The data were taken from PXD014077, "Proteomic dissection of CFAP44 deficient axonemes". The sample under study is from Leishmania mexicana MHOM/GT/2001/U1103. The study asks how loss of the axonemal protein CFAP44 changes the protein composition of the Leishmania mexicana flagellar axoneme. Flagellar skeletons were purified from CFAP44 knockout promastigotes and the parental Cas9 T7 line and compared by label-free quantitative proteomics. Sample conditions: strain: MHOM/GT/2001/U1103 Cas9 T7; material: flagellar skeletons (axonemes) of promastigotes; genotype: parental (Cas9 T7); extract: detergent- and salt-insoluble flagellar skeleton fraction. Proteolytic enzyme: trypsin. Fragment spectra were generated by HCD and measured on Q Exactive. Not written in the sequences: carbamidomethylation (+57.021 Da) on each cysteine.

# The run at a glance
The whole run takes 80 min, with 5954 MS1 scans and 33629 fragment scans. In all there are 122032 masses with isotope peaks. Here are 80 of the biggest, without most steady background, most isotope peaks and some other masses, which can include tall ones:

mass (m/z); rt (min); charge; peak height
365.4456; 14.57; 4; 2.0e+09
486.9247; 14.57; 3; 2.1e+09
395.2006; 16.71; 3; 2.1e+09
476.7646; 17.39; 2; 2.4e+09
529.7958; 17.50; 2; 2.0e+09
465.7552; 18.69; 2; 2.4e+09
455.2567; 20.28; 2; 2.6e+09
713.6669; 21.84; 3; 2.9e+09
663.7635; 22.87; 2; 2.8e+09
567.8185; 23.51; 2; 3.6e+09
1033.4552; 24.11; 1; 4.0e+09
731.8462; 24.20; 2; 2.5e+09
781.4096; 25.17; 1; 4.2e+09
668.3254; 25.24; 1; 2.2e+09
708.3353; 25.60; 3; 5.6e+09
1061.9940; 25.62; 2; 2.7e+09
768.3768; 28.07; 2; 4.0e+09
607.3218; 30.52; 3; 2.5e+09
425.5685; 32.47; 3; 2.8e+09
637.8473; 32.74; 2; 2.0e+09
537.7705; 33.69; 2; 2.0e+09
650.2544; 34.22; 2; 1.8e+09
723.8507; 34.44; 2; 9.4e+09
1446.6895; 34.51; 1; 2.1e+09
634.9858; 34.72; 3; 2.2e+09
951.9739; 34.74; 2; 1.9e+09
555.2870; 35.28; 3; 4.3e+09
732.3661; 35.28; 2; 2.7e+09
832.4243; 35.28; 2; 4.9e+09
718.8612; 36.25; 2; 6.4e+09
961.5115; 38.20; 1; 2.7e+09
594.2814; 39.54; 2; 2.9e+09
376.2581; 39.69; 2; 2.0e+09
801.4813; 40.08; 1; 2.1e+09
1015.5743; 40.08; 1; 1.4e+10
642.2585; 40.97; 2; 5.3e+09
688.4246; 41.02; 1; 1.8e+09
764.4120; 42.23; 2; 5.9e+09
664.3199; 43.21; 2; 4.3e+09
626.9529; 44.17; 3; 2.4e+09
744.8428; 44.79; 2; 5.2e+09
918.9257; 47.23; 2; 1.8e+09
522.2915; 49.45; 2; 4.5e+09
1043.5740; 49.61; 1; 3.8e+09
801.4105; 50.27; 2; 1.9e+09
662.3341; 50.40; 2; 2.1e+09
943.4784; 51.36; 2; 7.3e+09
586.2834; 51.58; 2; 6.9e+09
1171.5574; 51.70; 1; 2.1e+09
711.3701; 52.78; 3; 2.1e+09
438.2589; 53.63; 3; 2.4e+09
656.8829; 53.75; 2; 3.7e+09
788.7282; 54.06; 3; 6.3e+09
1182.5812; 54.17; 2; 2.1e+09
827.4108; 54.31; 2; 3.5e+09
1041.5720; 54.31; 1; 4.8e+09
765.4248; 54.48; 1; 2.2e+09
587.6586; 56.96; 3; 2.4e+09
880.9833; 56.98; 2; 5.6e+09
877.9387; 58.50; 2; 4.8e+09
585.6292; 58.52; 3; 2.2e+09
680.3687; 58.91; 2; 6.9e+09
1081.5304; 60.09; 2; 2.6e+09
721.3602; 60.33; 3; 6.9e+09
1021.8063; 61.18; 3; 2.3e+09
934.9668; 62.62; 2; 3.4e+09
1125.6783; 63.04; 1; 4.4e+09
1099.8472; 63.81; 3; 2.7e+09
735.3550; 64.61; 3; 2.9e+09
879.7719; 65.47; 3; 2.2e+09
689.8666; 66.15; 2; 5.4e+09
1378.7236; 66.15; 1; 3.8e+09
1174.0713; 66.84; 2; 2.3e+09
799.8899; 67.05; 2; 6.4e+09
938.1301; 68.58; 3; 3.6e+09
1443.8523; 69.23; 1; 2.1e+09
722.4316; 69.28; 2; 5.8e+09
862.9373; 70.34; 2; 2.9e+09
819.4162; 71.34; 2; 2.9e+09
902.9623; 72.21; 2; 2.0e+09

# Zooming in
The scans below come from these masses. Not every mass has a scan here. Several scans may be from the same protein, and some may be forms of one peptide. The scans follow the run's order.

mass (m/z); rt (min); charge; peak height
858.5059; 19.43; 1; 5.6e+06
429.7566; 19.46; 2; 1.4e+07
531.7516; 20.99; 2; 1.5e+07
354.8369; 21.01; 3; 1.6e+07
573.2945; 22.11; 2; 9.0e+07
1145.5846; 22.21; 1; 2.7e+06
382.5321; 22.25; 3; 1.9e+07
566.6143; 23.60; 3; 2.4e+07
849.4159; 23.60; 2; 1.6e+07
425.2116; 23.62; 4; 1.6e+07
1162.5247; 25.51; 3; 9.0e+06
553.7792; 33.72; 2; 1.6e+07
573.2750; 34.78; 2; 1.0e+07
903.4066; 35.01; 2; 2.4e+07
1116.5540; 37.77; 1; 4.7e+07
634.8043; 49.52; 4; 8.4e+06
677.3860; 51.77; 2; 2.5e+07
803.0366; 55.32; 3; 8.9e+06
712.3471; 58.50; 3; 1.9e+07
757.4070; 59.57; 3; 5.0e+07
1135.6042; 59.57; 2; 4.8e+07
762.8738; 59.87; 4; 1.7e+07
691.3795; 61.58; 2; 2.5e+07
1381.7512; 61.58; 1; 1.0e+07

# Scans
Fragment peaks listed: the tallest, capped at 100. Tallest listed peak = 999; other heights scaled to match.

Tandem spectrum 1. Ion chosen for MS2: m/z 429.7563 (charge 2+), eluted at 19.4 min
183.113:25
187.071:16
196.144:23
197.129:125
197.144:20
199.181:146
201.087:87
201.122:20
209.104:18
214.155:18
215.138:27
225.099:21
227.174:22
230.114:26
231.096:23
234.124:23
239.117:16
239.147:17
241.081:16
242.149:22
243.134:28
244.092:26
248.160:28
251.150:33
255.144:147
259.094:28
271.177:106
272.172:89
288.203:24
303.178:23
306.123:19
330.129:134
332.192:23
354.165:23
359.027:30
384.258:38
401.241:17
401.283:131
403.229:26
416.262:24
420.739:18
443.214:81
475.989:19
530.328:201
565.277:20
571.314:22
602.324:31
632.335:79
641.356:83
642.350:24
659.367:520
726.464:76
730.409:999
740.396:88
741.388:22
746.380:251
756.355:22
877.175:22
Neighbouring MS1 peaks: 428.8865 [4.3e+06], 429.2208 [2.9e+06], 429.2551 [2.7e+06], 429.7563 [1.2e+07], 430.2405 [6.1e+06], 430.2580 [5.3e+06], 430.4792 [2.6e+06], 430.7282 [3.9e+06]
Hits: {"KAEELIR": "very strong, 99%"}
From: Dynein heavy chain (LMXM_28_0610, E9AZM2)
Peaks accounted for: b2-NH3 at 183.113 | int(LI-CO) at 199.181 | int(AE) at 201.087 | int(EL-CO) at 215.138 | int(LI) at 227.174 | int(EE-CO) at 231.096 | int(EE-H2O) at 241.081 | int(EL) at 243.134 | int(EE) at 259.094 | y2-NH3 at 271.177 | y2 at 288.203 | int(AEE) at 330.129 | y3-NH3 at 384.258 | y3 at 401.283 | int(AEEL) at 443.214 | y4 at 530.328 | b5 at 571.314 | y5-H2O at 641.356 | y5-NH3 at 642.350 | y5 at 659.367 | y6 at 730.409

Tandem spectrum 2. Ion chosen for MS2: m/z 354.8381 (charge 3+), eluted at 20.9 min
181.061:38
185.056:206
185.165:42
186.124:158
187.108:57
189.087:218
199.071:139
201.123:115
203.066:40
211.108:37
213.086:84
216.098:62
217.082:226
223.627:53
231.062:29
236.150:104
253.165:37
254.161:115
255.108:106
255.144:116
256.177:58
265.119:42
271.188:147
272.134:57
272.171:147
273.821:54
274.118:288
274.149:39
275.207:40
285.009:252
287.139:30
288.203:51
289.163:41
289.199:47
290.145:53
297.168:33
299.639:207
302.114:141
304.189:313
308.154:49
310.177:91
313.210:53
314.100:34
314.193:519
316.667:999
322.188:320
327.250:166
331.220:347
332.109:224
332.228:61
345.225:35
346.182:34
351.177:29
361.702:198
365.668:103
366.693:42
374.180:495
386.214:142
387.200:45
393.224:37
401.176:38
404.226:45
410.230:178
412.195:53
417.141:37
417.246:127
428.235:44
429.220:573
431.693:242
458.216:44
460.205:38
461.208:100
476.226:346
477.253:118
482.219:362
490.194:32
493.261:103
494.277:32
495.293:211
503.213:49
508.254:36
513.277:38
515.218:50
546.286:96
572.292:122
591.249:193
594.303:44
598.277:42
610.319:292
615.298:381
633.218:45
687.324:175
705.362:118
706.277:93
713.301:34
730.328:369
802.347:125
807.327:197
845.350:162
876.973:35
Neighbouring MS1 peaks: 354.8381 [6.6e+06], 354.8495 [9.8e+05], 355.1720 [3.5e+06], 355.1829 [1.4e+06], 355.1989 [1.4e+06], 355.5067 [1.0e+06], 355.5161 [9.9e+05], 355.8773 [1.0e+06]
Hits: {"VTDDWDRR": "very strong, 99%"}
From: Dynein heavy chain (LMXM_28_0610, E9AZM2)
Peaks accounted for: b2 at 201.123 | y3++ at 223.627 | y4-NH3++ at 308.154 | y2-H2O at 313.210 | int(TDD-H2O) at 314.100 | y2-NH3 at 314.193 | y4++ at 316.667 | y2 at 331.220 | int(TDD) at 332.109 | y5-NH3++ at 365.668 | y5++ at 374.180 | int(DDW) at 417.141 | y3-H2O at 428.235 | y3-NH3 at 429.220 | y6++ at 431.693 | int(WDR) at 458.216 | y7++ at 482.219 | y4-NH3 at 615.298 | y5-NH3 at 730.328 | y6-NH3 at 845.350

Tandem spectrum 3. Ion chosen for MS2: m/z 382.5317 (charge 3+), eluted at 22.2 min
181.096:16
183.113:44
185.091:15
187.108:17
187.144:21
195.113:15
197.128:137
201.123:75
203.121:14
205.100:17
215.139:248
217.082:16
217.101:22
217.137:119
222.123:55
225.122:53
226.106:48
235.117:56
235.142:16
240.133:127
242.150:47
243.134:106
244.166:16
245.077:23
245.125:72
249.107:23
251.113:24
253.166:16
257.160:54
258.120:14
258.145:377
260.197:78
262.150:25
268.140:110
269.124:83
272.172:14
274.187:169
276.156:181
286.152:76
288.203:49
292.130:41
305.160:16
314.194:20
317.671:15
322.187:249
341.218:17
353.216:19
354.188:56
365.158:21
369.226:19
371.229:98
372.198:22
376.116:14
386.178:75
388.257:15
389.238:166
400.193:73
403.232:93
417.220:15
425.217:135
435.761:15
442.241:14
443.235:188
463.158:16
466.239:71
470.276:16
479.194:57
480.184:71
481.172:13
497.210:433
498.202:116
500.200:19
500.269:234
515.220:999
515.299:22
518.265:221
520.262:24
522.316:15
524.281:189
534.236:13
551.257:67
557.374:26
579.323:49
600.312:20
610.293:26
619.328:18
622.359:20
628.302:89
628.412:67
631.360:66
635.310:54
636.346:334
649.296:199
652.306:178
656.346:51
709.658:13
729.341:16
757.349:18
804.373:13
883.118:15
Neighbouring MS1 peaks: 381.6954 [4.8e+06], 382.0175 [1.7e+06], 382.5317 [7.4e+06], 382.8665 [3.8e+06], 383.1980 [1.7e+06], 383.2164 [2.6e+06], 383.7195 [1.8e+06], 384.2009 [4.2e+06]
Hits: {"ERNDLELEK": "very strong, 99%"}
From: Dynein heavy chain (LMXM_28_0610, E9AZM2)
Peaks accounted for: int(LE-CO) at 215.139 | int(LE-H2O) at 225.122 | int(LE) at 243.134 | b4-H2O++ at 249.107 | y2-H2O at 258.145 | b2-H2O at 268.140 | b2-NH3 at 269.124 | y2 at 276.156 | b2 at 286.152 | y3-H2O at 371.229 | a3 at 372.198 | int(RND) at 386.178 | y3 at 389.238 | b3 at 400.193 | b4-H2O at 497.210 | b4-NH3 at 498.202 | y4-H2O at 500.269 | b4 at 515.220 | a5 at 600.312 | b5-H2O at 610.293 | b5 at 628.302 | y5 at 631.360 | b6 at 757.349

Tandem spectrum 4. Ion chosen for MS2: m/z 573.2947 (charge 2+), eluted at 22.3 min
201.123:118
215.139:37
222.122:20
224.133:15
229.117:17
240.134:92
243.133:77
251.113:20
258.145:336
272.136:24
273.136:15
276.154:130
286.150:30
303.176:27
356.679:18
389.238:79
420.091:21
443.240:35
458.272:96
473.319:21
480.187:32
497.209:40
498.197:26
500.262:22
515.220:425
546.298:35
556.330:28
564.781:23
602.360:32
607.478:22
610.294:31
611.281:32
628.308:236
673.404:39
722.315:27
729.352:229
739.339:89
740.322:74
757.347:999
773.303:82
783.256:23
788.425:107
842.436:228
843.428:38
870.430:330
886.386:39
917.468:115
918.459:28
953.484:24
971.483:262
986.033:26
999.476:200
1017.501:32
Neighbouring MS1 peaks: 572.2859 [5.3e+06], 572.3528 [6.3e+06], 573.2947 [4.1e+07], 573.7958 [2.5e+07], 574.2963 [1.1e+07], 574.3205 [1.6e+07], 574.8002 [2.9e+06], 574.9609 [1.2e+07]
The same neutral mass as scan 3, at another charge and at about the same time. The peaks in common include scan 3's b2, b4, b5, b6, y2 and y3.
Hits: {"ERNDLELEK": "very strong, 99%"}
From: Dynein heavy chain (LMXM_28_0610, E9AZM2)
Peaks accounted for: int(DL-CO) at 201.123 | int(LE-CO) at 215.139 | int(DL) at 229.117 | int(LE) at 243.133 | y2-H2O at 258.145 | y2 at 276.154 | b2 at 286.150 | y3 at 389.238 | b4-H2O at 497.209 | b4-NH3 at 498.197 | b4 at 515.220 | precursor-NH3++ at 564.781 | b5-H2O at 610.294 | b5-NH3 at 611.281 | b5 at 628.308 | a6 at 729.352 | b6-H2O at 739.339 | b6-NH3 at 740.322 | b6 at 757.347 | a7 at 842.436 | b7 at 870.430 | a8 at 971.483 | b8 at 999.476

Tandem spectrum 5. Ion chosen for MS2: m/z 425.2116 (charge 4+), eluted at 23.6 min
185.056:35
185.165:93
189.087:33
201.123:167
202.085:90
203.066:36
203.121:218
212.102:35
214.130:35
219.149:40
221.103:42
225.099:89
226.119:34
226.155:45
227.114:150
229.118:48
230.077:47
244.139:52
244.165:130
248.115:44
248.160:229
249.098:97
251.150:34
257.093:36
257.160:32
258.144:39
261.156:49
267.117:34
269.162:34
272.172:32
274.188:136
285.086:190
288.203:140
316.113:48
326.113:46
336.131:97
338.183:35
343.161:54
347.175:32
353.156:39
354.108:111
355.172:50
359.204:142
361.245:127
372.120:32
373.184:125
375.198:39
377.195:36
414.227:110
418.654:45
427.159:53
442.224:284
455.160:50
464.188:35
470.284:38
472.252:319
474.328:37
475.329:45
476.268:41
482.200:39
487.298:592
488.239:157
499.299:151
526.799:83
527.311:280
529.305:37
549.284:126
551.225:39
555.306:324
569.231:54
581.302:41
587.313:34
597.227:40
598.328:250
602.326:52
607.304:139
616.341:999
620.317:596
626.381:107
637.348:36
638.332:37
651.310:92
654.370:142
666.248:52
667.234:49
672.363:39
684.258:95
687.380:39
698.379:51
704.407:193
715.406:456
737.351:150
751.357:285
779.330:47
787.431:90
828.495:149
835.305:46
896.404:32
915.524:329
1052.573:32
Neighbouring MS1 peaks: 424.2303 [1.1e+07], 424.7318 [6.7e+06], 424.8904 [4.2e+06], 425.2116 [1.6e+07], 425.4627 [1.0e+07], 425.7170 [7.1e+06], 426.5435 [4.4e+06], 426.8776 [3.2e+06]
Hits: {"WDSEQHSLVESRPK": "very strong, 99%"}
From: Dynein heavy chain (LMXM_28_0610, E9AZM2)
Peaks accounted for: y2-H2O at 226.155 | y2 at 244.165 | int(HSL) at 338.183 | int(QHS) at 353.156 | int(ESR-H2O) at 355.172 | int(ESR) at 373.184 | b7-NH3++ at 427.159 | int(VESR) at 472.252 | int(SEQH) at 482.200 | y4 at 487.298 | y9++ at 526.799 | y5-H2O at 598.328 | y5 at 616.341 | y6-NH3 at 698.379 | y6 at 715.406 | y7 at 828.495 | y8 at 915.524 | y9 at 1052.573

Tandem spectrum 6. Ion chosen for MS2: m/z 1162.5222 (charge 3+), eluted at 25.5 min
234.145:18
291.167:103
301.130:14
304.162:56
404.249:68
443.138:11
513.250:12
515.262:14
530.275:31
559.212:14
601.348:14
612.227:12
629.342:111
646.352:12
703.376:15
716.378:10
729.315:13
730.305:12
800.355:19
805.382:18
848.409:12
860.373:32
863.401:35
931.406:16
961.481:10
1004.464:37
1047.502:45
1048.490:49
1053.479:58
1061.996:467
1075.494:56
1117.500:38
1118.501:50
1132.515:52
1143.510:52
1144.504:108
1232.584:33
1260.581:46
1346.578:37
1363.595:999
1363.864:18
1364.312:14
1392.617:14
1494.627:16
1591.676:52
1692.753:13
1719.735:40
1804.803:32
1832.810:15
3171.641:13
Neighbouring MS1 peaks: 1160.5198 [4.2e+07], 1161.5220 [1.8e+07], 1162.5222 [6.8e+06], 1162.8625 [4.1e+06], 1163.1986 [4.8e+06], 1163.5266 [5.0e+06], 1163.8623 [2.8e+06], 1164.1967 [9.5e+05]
Hits: unassigned

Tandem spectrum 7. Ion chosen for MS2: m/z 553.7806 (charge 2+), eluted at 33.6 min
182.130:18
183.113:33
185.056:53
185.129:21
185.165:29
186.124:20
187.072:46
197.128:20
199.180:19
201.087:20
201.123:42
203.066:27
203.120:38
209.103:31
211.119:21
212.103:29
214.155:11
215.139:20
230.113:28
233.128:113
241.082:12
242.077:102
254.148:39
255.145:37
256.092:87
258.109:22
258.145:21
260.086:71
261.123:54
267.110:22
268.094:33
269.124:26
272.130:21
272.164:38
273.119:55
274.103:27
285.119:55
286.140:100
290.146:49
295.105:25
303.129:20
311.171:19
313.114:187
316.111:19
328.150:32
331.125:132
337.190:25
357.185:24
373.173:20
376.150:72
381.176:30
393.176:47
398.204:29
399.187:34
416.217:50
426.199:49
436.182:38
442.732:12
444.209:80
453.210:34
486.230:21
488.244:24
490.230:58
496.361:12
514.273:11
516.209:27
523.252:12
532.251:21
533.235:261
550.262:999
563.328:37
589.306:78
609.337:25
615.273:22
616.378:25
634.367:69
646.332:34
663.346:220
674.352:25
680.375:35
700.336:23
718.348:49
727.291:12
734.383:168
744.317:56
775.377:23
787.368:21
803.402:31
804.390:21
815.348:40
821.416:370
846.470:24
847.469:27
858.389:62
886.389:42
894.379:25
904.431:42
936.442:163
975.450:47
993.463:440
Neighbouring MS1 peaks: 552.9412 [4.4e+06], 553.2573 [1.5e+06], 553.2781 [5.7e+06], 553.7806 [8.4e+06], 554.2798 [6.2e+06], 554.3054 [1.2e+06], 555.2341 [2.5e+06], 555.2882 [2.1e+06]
Hits: {"IGDSAIPYDR": "very strong, 99%"}
From: Dynein heavy chain (LMXM_28_0610, E9AZM2)
Peaks accounted for: int(DS-H2O) at 185.056 | int(AI) at 185.129 | int(DS) at 203.066 | int(PY-CO) at 233.128 | int(GDS-H2O) at 242.077 | int(DSA-H2O) at 256.092 | a3 at 258.145 | int(GDS) at 260.086 | int(PY) at 261.123 | y2-NH3 at 273.119 | int(DSA) at 274.103 | b3 at 286.140 | y2 at 290.146 | int(GDSA) at 331.125 | b4 at 373.173 | int(PYD) at 376.150 | a5 at 416.217 | b5-H2O at 426.199 | y3-NH3 at 436.182 | b5 at 444.209 | y3 at 453.210 | y4-H2O at 532.251 | y4-NH3 at 533.235 | y4 at 550.262 | y5 at 663.346 | y6 at 734.383 | y7-H2O at 803.402 | y7-NH3 at 804.390 | y7 at 821.416 | y8 at 936.442 | y9-H2O at 975.450 | y9 at 993.463
Probable co-eluting peptide: RAEEEEAAHALFQR (3+, m/z 552.94): b3 at 357.185 | b4 at 486.230 | y4 at 563.328 | b5 at 615.273 | y5 at 634.367 | b6 at 744.317 | b7 at 815.348 | b8 at 886.389

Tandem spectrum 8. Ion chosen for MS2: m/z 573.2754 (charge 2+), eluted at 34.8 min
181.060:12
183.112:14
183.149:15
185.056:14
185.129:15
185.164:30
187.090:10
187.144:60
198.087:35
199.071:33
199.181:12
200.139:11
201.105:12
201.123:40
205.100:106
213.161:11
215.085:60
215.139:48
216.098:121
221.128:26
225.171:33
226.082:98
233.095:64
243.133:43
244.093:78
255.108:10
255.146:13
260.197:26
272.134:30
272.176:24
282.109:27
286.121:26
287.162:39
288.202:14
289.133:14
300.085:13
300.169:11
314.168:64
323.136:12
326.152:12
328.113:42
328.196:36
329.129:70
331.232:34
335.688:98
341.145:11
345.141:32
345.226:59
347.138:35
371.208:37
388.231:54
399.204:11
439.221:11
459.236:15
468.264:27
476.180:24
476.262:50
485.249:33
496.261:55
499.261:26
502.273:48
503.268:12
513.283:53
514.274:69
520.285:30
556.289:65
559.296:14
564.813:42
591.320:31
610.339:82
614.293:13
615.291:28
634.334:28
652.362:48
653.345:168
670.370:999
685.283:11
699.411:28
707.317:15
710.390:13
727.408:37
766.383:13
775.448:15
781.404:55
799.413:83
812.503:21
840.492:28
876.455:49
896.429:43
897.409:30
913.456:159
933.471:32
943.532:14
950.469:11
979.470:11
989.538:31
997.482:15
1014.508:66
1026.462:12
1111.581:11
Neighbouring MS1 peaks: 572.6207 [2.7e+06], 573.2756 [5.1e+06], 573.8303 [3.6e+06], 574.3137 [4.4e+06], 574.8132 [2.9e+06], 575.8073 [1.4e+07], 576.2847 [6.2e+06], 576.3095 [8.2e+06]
Hits: {"MTNEPPMGLR": "very strong, 99%"}
From: Dynein heavy chain (LMXM_28_0610, E9AZM2)
Peaks accounted for: int(TN-H2O) at 198.087 | a2 at 205.100 | b2-H2O at 215.085 | int(TN) at 216.098 | int(NE-H2O) at 226.082 | b2 at 233.095 | int(NE) at 244.093 | int(PMG) at 286.121 | y5++ at 287.162 | y2 at 288.202 | int(NEP-H2O) at 323.136 | int(PPM) at 326.152 | y3-NH3 at 328.196 | b3-H2O at 329.129 | y6++ at 335.688 | int(NEP) at 341.145 | int(TNE) at 345.141 | y3 at 345.226 | b3 at 347.138 | int(PMGL) at 399.204 | y4-NH3 at 459.236 | b4 at 476.180 | y4 at 476.262 | int(PPMGL) at 496.261 | y5-NH3 at 556.289 | y6-NH3 at 653.345 | y6 at 670.370 | y7-H2O at 781.404 | y7 at 799.413 | y8-NH3 at 896.429 | y8 at 913.456 | y9-NH3 at 997.482 | y9 at 1014.508
Probable co-eluting peptide: RLLEGSAIMR (2+, m/z 573.32): y6 at 634.334 | b7 at 727.408 | b8 at 840.492 | y8 at 876.455 | y9 at 989.538

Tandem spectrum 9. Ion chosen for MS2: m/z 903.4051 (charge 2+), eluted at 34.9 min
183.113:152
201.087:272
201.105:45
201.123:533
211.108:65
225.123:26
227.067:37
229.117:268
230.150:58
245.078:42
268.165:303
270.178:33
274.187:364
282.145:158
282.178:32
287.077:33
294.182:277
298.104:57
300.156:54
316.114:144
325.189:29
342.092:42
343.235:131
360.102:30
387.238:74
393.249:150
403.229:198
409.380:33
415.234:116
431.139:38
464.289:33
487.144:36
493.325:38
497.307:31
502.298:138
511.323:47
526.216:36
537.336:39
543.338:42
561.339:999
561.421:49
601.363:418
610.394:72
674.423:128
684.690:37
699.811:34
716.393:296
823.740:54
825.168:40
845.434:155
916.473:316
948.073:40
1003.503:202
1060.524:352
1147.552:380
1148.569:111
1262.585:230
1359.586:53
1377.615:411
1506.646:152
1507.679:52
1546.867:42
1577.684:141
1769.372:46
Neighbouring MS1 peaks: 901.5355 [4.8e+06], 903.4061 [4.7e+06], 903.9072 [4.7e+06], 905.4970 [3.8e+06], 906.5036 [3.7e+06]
Hits: {"EVAEDDSGSAEDVVEVR": "very strong, 99%"}
From: Dynein heavy chain (LMXM_28_0610, E9AZM2)
Peaks accounted for: int(AE) at 201.087 | a2 at 201.123 | b2-H2O at 211.108 | int(ED-H2O) at 227.067 | b2 at 229.117 | int(ED) at 245.078 | y2 at 274.187 | b3-H2O at 282.145 | int(AED-H2O) at 298.104 | b3 at 300.156 | int(AED) at 316.114 | int(EDD-H2O) at 342.092 | int(EDD) at 360.102 | y3 at 403.229 | int(AEDD) at 431.139 | y4 at 502.298 | b5-H2O at 526.216 | y5 at 601.363 | y6 at 716.393 | y7 at 845.434 | y8 at 916.473 | y9 at 1003.503 | y10 at 1060.524 | y11 at 1147.552 | y12 at 1262.585 | y13-H2O at 1359.586 | y13 at 1377.615 | y14 at 1506.646 | y15 at 1577.684

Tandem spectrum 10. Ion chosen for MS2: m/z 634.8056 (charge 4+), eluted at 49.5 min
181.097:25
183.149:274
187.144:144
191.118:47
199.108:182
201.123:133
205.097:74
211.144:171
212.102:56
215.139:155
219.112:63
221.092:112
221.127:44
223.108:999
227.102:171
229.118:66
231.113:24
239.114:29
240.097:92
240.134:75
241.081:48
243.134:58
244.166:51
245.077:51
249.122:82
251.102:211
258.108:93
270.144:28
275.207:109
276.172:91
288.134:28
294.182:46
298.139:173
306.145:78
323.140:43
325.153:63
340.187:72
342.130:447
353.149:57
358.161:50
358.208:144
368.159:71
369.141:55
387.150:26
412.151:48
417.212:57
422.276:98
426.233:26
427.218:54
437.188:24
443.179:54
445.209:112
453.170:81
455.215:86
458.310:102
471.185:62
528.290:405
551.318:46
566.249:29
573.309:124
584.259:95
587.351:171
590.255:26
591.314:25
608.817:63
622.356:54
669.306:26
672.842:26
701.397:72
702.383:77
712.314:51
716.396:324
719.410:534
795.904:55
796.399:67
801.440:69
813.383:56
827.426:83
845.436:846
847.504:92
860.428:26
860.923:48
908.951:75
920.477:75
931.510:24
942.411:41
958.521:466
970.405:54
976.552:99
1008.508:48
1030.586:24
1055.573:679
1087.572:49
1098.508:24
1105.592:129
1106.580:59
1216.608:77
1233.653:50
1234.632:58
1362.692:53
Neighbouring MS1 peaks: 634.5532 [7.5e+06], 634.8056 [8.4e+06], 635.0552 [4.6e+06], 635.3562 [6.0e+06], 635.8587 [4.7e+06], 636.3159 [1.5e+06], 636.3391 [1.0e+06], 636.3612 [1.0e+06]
Hits: {"SYYGFTPEDLEQEEKPAEFKK with an M+1 precursor": "very strong, 99%"}
From: Dynein heavy chain (LMXM_28_0610, E9AZM2)
Peaks accounted for: a2 at 223.108 | b2 at 251.102 | y2 at 275.207 | int(GFT-H2O) at 288.134 | int(PAE) at 298.139 | int(GFT) at 306.145 | int(PED) at 342.130 | int(EDL) at 358.161 | int(YGF) at 368.159 | int(EQE-H2O) at 369.141 | int(EQE) at 387.150 | y3 at 422.276 | int(EKPA) at 426.233 | int(TPED) at 443.179 | int(PAEF) at 445.209 | int(PEDL) at 455.215 | b4 at 471.185 | y4 at 551.318 | int(PEDLE) at 584.259 | y10-NH3++ at 608.817 | y5 at 622.356 | y11-H2O++ at 672.842 | y6-H2O at 701.397 | y6-NH3 at 702.383 | int(PEDLEQ) at 712.314 | y6 at 719.410 | y13++ at 795.904 | y7 at 847.504 | y14++ at 860.428 | y14++ M+1 at 860.923 | y15++ at 908.951 | y8 at 976.552 | y9-H2O at 1087.572 | y9 at 1105.592 | y10-NH3 at 1216.608 | y10 at 1233.653 | y11 at 1362.692

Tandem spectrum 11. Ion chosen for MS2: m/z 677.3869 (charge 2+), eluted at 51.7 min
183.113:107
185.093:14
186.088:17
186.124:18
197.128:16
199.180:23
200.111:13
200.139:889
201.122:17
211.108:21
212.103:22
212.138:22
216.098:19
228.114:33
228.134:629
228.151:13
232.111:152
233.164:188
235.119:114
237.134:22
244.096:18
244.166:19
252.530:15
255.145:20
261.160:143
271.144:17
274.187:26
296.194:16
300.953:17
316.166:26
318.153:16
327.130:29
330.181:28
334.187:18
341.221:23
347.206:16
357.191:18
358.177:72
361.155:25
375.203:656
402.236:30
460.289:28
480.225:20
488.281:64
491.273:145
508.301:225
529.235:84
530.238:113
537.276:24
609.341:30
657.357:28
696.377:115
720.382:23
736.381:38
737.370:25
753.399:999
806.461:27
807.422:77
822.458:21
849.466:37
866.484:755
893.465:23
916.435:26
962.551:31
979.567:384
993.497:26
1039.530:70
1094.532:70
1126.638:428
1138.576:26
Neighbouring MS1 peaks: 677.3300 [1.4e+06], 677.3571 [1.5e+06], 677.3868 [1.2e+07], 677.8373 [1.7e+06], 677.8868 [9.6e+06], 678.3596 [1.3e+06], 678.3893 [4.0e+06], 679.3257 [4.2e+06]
Hits: {"NIFLIGSTPHVR": "very strong, 99%"}
From: Dynein heavy chain (LMXM_28_0610, E9AZM2)
Peaks accounted for: a2 at 200.139 | b2-NH3 at 211.108 | b2 at 228.134 | int(IF-CO) at 233.164 | int(PH) at 235.119 | int(HV) at 237.134 | int(IF) at 261.160 | y2 at 274.187 | int(PHV) at 334.187 | a3 at 347.206 | b3-H2O at 357.191 | b3-NH3 at 358.177 | b3 at 375.203 | a4 at 460.289 | b4 at 488.281 | y4-NH3 at 491.273 | y4 at 508.301 | y5 at 609.341 | y6 at 696.377 | y7 at 753.399 | y8 at 866.484 | y9 at 979.567 | y10 at 1126.638

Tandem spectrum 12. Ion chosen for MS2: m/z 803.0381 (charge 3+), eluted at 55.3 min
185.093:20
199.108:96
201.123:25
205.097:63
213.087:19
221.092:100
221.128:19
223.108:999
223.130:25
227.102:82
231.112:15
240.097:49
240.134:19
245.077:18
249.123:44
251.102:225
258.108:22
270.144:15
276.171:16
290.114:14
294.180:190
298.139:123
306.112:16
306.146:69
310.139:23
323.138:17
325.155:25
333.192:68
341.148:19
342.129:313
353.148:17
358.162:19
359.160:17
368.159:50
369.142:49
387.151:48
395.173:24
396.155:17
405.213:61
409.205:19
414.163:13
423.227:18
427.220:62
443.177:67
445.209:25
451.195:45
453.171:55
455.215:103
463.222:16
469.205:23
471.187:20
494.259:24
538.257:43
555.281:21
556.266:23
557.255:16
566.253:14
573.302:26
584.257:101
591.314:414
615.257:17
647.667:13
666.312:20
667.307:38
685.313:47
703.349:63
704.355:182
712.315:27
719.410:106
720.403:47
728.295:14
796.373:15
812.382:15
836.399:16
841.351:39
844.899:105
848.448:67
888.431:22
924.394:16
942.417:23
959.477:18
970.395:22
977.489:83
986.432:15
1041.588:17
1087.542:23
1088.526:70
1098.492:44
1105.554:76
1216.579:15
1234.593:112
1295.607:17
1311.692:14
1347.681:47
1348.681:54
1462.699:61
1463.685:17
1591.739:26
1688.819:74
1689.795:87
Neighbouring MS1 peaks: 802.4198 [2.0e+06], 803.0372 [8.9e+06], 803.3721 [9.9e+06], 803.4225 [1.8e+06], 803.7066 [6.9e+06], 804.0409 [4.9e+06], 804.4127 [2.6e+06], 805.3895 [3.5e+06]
Hits: {"SYYGFTPEDLEQEEKPAEFK": "very strong, 99%"}
From: Dynein heavy chain (LMXM_28_0610, E9AZM2)
Peaks accounted for: int(TP) at 199.108 | int(GF) at 205.097 | int(YG) at 221.092 | int(FT-CO) at 221.128 | a2 at 223.108 | int(PE) at 227.102 | int(FT-H2O) at 231.112 | int(EQ-H2O) at 240.097 | int(ED) at 245.077 | int(FT) at 249.123 | b2 at 251.102 | int(EQ) at 258.108 | y2-H2O at 276.171 | y2 at 294.180 | int(PAE) at 298.139 | int(GFT) at 306.146 | int(PED) at 342.129 | int(EDL) at 358.162 | int(YGF) at 368.159 | int(EQE-H2O) at 369.142 | int(EQE) at 387.151 | b3-H2O at 396.155 | y3-H2O at 405.213 | b3 at 414.163 | y3 at 423.227 | int(TPED) at 443.177 | int(PAEF) at 445.209 | b4-H2O at 453.171 | int(PEDL) at 455.215 | int(YGFT) at 469.205 | b4 at 471.187 | y4 at 494.259 | y5-H2O at 573.302 | int(PEDLE) at 584.257 | y5 at 591.314 | int(PEDLEQ) at 712.315 | y6 at 719.410 | y13++ at 796.373 | y14-NH3++ at 836.399 | y14++ at 844.899 | y7 at 848.448 | y8-H2O at 959.477 | y8 at 977.489 | y9-H2O at 1087.542 | y9-NH3 at 1088.526 | y9 at 1105.554 | y10-H2O at 1216.579 | y10 at 1234.593 | y11 at 1347.681 | y11 M+1 at 1348.681 | y12 at 1462.699 | y13 at 1591.739 | y14 at 1688.819

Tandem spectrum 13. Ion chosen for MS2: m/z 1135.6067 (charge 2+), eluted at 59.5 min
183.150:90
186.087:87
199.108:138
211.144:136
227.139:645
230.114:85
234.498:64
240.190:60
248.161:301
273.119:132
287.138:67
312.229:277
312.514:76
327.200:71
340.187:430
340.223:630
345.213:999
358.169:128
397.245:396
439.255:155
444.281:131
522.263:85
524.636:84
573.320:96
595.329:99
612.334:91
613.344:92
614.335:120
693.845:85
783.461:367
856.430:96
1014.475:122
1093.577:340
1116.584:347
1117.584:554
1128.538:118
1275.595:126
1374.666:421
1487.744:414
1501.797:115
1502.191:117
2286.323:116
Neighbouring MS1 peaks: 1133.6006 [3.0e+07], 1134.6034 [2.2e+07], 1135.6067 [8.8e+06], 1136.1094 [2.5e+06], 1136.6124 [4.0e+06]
Hits: {"AGTLSTTGHSTNFVLPIEVPTK": "strong, 90%"}
From: Dynein heavy chain (LMXM_28_0610, E9AZM2)
Peaks accounted for: b3 at 230.114 | y2 at 248.161 | y3-H2O at 327.200 | int(PIE) at 340.187 | y3 at 345.213 | int(PIEV) at 439.255 | y4 at 444.281 | y5 at 573.320 | y7 at 783.461 | b11 at 1014.475 | b12 at 1128.538 | b13 at 1275.595 | b14 at 1374.666 | b15 at 1487.744

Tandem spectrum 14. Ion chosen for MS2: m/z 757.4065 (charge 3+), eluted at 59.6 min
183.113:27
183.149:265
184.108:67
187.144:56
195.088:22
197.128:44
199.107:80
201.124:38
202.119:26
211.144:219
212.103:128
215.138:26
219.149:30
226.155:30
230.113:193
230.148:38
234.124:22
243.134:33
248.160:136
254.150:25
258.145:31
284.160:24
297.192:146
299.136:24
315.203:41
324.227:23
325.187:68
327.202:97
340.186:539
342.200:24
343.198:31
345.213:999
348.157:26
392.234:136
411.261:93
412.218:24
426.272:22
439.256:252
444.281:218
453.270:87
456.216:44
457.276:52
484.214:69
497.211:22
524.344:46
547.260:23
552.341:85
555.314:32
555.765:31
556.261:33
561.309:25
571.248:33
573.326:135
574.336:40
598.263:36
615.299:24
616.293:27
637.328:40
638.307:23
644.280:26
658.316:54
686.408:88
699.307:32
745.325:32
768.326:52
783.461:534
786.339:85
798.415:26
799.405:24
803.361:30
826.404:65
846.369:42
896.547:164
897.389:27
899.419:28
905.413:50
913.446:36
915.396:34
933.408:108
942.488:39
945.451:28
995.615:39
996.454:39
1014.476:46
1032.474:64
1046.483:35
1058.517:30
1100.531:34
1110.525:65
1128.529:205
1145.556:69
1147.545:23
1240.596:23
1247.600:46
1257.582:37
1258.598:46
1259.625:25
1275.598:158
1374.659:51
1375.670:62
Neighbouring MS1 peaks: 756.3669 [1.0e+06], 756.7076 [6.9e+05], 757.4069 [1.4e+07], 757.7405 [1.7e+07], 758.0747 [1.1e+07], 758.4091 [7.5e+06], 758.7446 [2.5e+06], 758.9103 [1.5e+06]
Same neutral mass as scan 13, in a different charge state and at about the same time. Recurring here: scan 13's b12, b13, b14, y2, y3, y4, y5 and y7.
Hits: {"AGTLSTTGHSTNFVLPIEVPTK": "very strong, 99%"}
From: Dynein heavy chain (LMXM_28_0610, E9AZM2)
Peaks accounted for: int(LS-H2O) at 183.113 | int(LP-CO) at 183.149 | int(TL-CO) at 187.144 | int(GH) at 195.088 | int(VP) at 197.128 | int(PT) at 199.107 | int(LS) at 201.124 | a3 at 202.119 | int(LP) at 211.144 | b3-H2O at 212.103 | int(TL) at 215.138 | b3 at 230.113 | y2-H2O at 230.148 | int(IE) at 243.134 | y2 at 248.160 | a4 at 315.203 | int(LPI) at 324.227 | b4-H2O at 325.187 | y3-H2O at 327.202 | int(PIE) at 340.186 | int(IEV) at 342.200 | b4 at 343.198 | y3 at 345.213 | y7++ at 392.234 | b5-H2O at 412.218 | y4-H2O at 426.272 | int(PIEV) at 439.256 | y4 at 444.281 | int(LPIE) at 453.270 | y5-H2O at 555.314 | b12-H2O++ at 555.765 | b12-H2O++ M+1 at 556.261 | y5 at 573.326 | b13++ at 638.307 | y6 at 686.408 | y7 at 783.461 | a9 at 798.415 | b9 at 826.404 | y8 at 896.547 | b10 at 913.446 | y9 at 995.615 | b11 at 1014.476 | a12 at 1100.531 | b12-H2O at 1110.525 | b12 at 1128.529 | a13 at 1247.600 | b13-H2O at 1257.582 | b13 at 1275.598 | b14 at 1374.659 | b14 M+1 at 1375.670

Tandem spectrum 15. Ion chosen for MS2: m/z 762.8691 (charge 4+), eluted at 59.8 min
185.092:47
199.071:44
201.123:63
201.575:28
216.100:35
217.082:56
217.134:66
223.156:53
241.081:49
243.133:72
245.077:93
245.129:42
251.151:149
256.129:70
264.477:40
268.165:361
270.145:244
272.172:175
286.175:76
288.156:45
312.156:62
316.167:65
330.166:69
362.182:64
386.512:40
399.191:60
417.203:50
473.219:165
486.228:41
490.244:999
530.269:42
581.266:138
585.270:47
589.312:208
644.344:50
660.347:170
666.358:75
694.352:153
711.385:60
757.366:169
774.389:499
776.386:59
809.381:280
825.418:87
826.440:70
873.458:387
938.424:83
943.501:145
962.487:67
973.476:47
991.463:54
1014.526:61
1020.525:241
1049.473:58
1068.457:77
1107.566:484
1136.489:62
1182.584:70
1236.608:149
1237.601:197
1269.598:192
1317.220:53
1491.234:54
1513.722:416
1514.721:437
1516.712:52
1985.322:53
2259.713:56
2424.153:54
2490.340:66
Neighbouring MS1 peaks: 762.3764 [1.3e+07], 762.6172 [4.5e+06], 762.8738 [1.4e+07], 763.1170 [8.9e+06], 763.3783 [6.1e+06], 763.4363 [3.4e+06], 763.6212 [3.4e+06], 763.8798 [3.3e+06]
Hits: unassigned

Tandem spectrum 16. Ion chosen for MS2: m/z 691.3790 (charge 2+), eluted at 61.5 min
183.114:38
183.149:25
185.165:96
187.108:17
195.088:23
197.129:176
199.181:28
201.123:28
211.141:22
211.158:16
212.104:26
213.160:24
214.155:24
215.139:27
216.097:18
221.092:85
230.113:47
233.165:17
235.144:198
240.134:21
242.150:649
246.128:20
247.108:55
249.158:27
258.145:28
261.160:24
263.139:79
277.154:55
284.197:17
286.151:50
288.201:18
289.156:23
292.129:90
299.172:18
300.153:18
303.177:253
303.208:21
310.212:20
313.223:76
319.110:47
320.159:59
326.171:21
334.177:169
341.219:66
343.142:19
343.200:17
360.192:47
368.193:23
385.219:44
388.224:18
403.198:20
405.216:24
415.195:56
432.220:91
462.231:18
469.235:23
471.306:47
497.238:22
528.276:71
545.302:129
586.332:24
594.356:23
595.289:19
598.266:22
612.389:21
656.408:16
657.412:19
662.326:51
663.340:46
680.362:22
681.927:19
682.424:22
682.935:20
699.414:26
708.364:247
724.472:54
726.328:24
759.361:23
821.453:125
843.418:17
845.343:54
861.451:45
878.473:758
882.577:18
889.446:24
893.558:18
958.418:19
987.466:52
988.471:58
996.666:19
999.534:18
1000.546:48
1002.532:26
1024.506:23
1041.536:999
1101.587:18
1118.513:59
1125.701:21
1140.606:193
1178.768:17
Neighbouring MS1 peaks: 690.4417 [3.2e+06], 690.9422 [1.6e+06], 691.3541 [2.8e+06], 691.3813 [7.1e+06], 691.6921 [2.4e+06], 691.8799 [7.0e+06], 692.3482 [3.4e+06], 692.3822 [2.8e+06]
Hits: {"GALVYGLYLEGAR": "very strong, 99%"}
From: Dynein heavy chain (LMXM_28_0610, E9AZM2)
Peaks accounted for: int(LV-CO) at 185.165 | int(LV) at 213.160 | a3 at 214.155 | int(YG) at 221.092 | int(VY-CO) at 235.144 | b3 at 242.150 | int(LY-CO) at 249.158 | int(VY) at 263.139 | int(LY) at 277.154 | int(ALV) at 284.197 | y3-NH3 at 286.151 | int(LEG) at 300.153 | y3 at 303.177 | a4 at 313.223 | int(VYG) at 320.159 | int(YGL) at 334.177 | b4 at 341.219 | y4-NH3 at 415.195 | y4 at 432.220 | int(YGLY) at 497.238 | y5-NH3 at 528.276 | y5 at 545.302 | y6 at 708.364 | y7 at 821.453 | y8-NH3 at 861.451 | y8 at 878.473 | y9-NH3 at 1024.506 | y9 at 1041.536 | y10 at 1140.606
Probable co-eluting peptide: RVEILLPAVTLR (2+, m/z 690.44): y2 at 288.201 | b3 at 385.219 | y6 at 656.408 | b6 at 724.472 | y8 at 882.577

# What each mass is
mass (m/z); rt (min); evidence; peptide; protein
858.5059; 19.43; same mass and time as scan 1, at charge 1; KAEELIR; Dynein heavy chain (E9AZM2)
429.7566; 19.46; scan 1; KAEELIR; Dynein heavy chain (E9AZM2)
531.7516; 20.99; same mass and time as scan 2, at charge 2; VTDDWDRR; Dynein heavy chain (E9AZM2)
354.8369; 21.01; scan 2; VTDDWDRR; Dynein heavy chain (E9AZM2)
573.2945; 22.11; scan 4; ERNDLELEK; Dynein heavy chain (E9AZM2)
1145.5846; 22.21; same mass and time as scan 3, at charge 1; ERNDLELEK; Dynein heavy chain (E9AZM2)
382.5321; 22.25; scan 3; ERNDLELEK; Dynein heavy chain (E9AZM2)
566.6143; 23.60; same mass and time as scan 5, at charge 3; WDSEQHSLVESRPK; Dynein heavy chain (E9AZM2)
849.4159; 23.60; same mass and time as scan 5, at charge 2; WDSEQHSLVESRPK; Dynein heavy chain (E9AZM2)
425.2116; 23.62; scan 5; WDSEQHSLVESRPK; Dynein heavy chain (E9AZM2)
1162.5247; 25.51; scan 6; no label; -
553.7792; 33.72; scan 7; IGDSAIPYDR; Dynein heavy chain (E9AZM2)
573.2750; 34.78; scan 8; MTNEPPMGLR; Dynein heavy chain (E9AZM2)
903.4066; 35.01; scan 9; EVAEDDSGSAEDVVEVR; Dynein heavy chain (E9AZM2)
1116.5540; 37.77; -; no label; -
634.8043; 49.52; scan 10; SYYGFTPEDLEQEEKPAEFKK with an M+1 precursor; Dynein heavy chain (E9AZM2)
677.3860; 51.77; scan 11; NIFLIGSTPHVR; Dynein heavy chain (E9AZM2)
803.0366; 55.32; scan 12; SYYGFTPEDLEQEEKPAEFK; Dynein heavy chain (E9AZM2)
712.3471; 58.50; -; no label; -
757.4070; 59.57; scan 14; AGTLSTTGHSTNFVLPIEVPTK; Dynein heavy chain (E9AZM2)
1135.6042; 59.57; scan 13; AGTLSTTGHSTNFVLPIEVPTK; Dynein heavy chain (E9AZM2)
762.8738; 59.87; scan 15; no label; -
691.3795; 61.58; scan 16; GALVYGLYLEGAR; Dynein heavy chain (E9AZM2)
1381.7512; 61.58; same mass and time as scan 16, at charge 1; GALVYGLYLEGAR; Dynein heavy chain (E9AZM2)

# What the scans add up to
- Scans 1, 2, 3, 4, 5, 7, 8, 9, 10, 11, 12, 13, 14 and 16: 12 peptides of Dynein heavy chain (LMXM_28_0610, E9AZM2). These scans cover residues 3244-3265, 3312-3320, 3443-3459, 3678-3684, 3747-3756, 3762-3782, 3851-3858, 4130-4156 and 4191-4212 of its 4231 residues.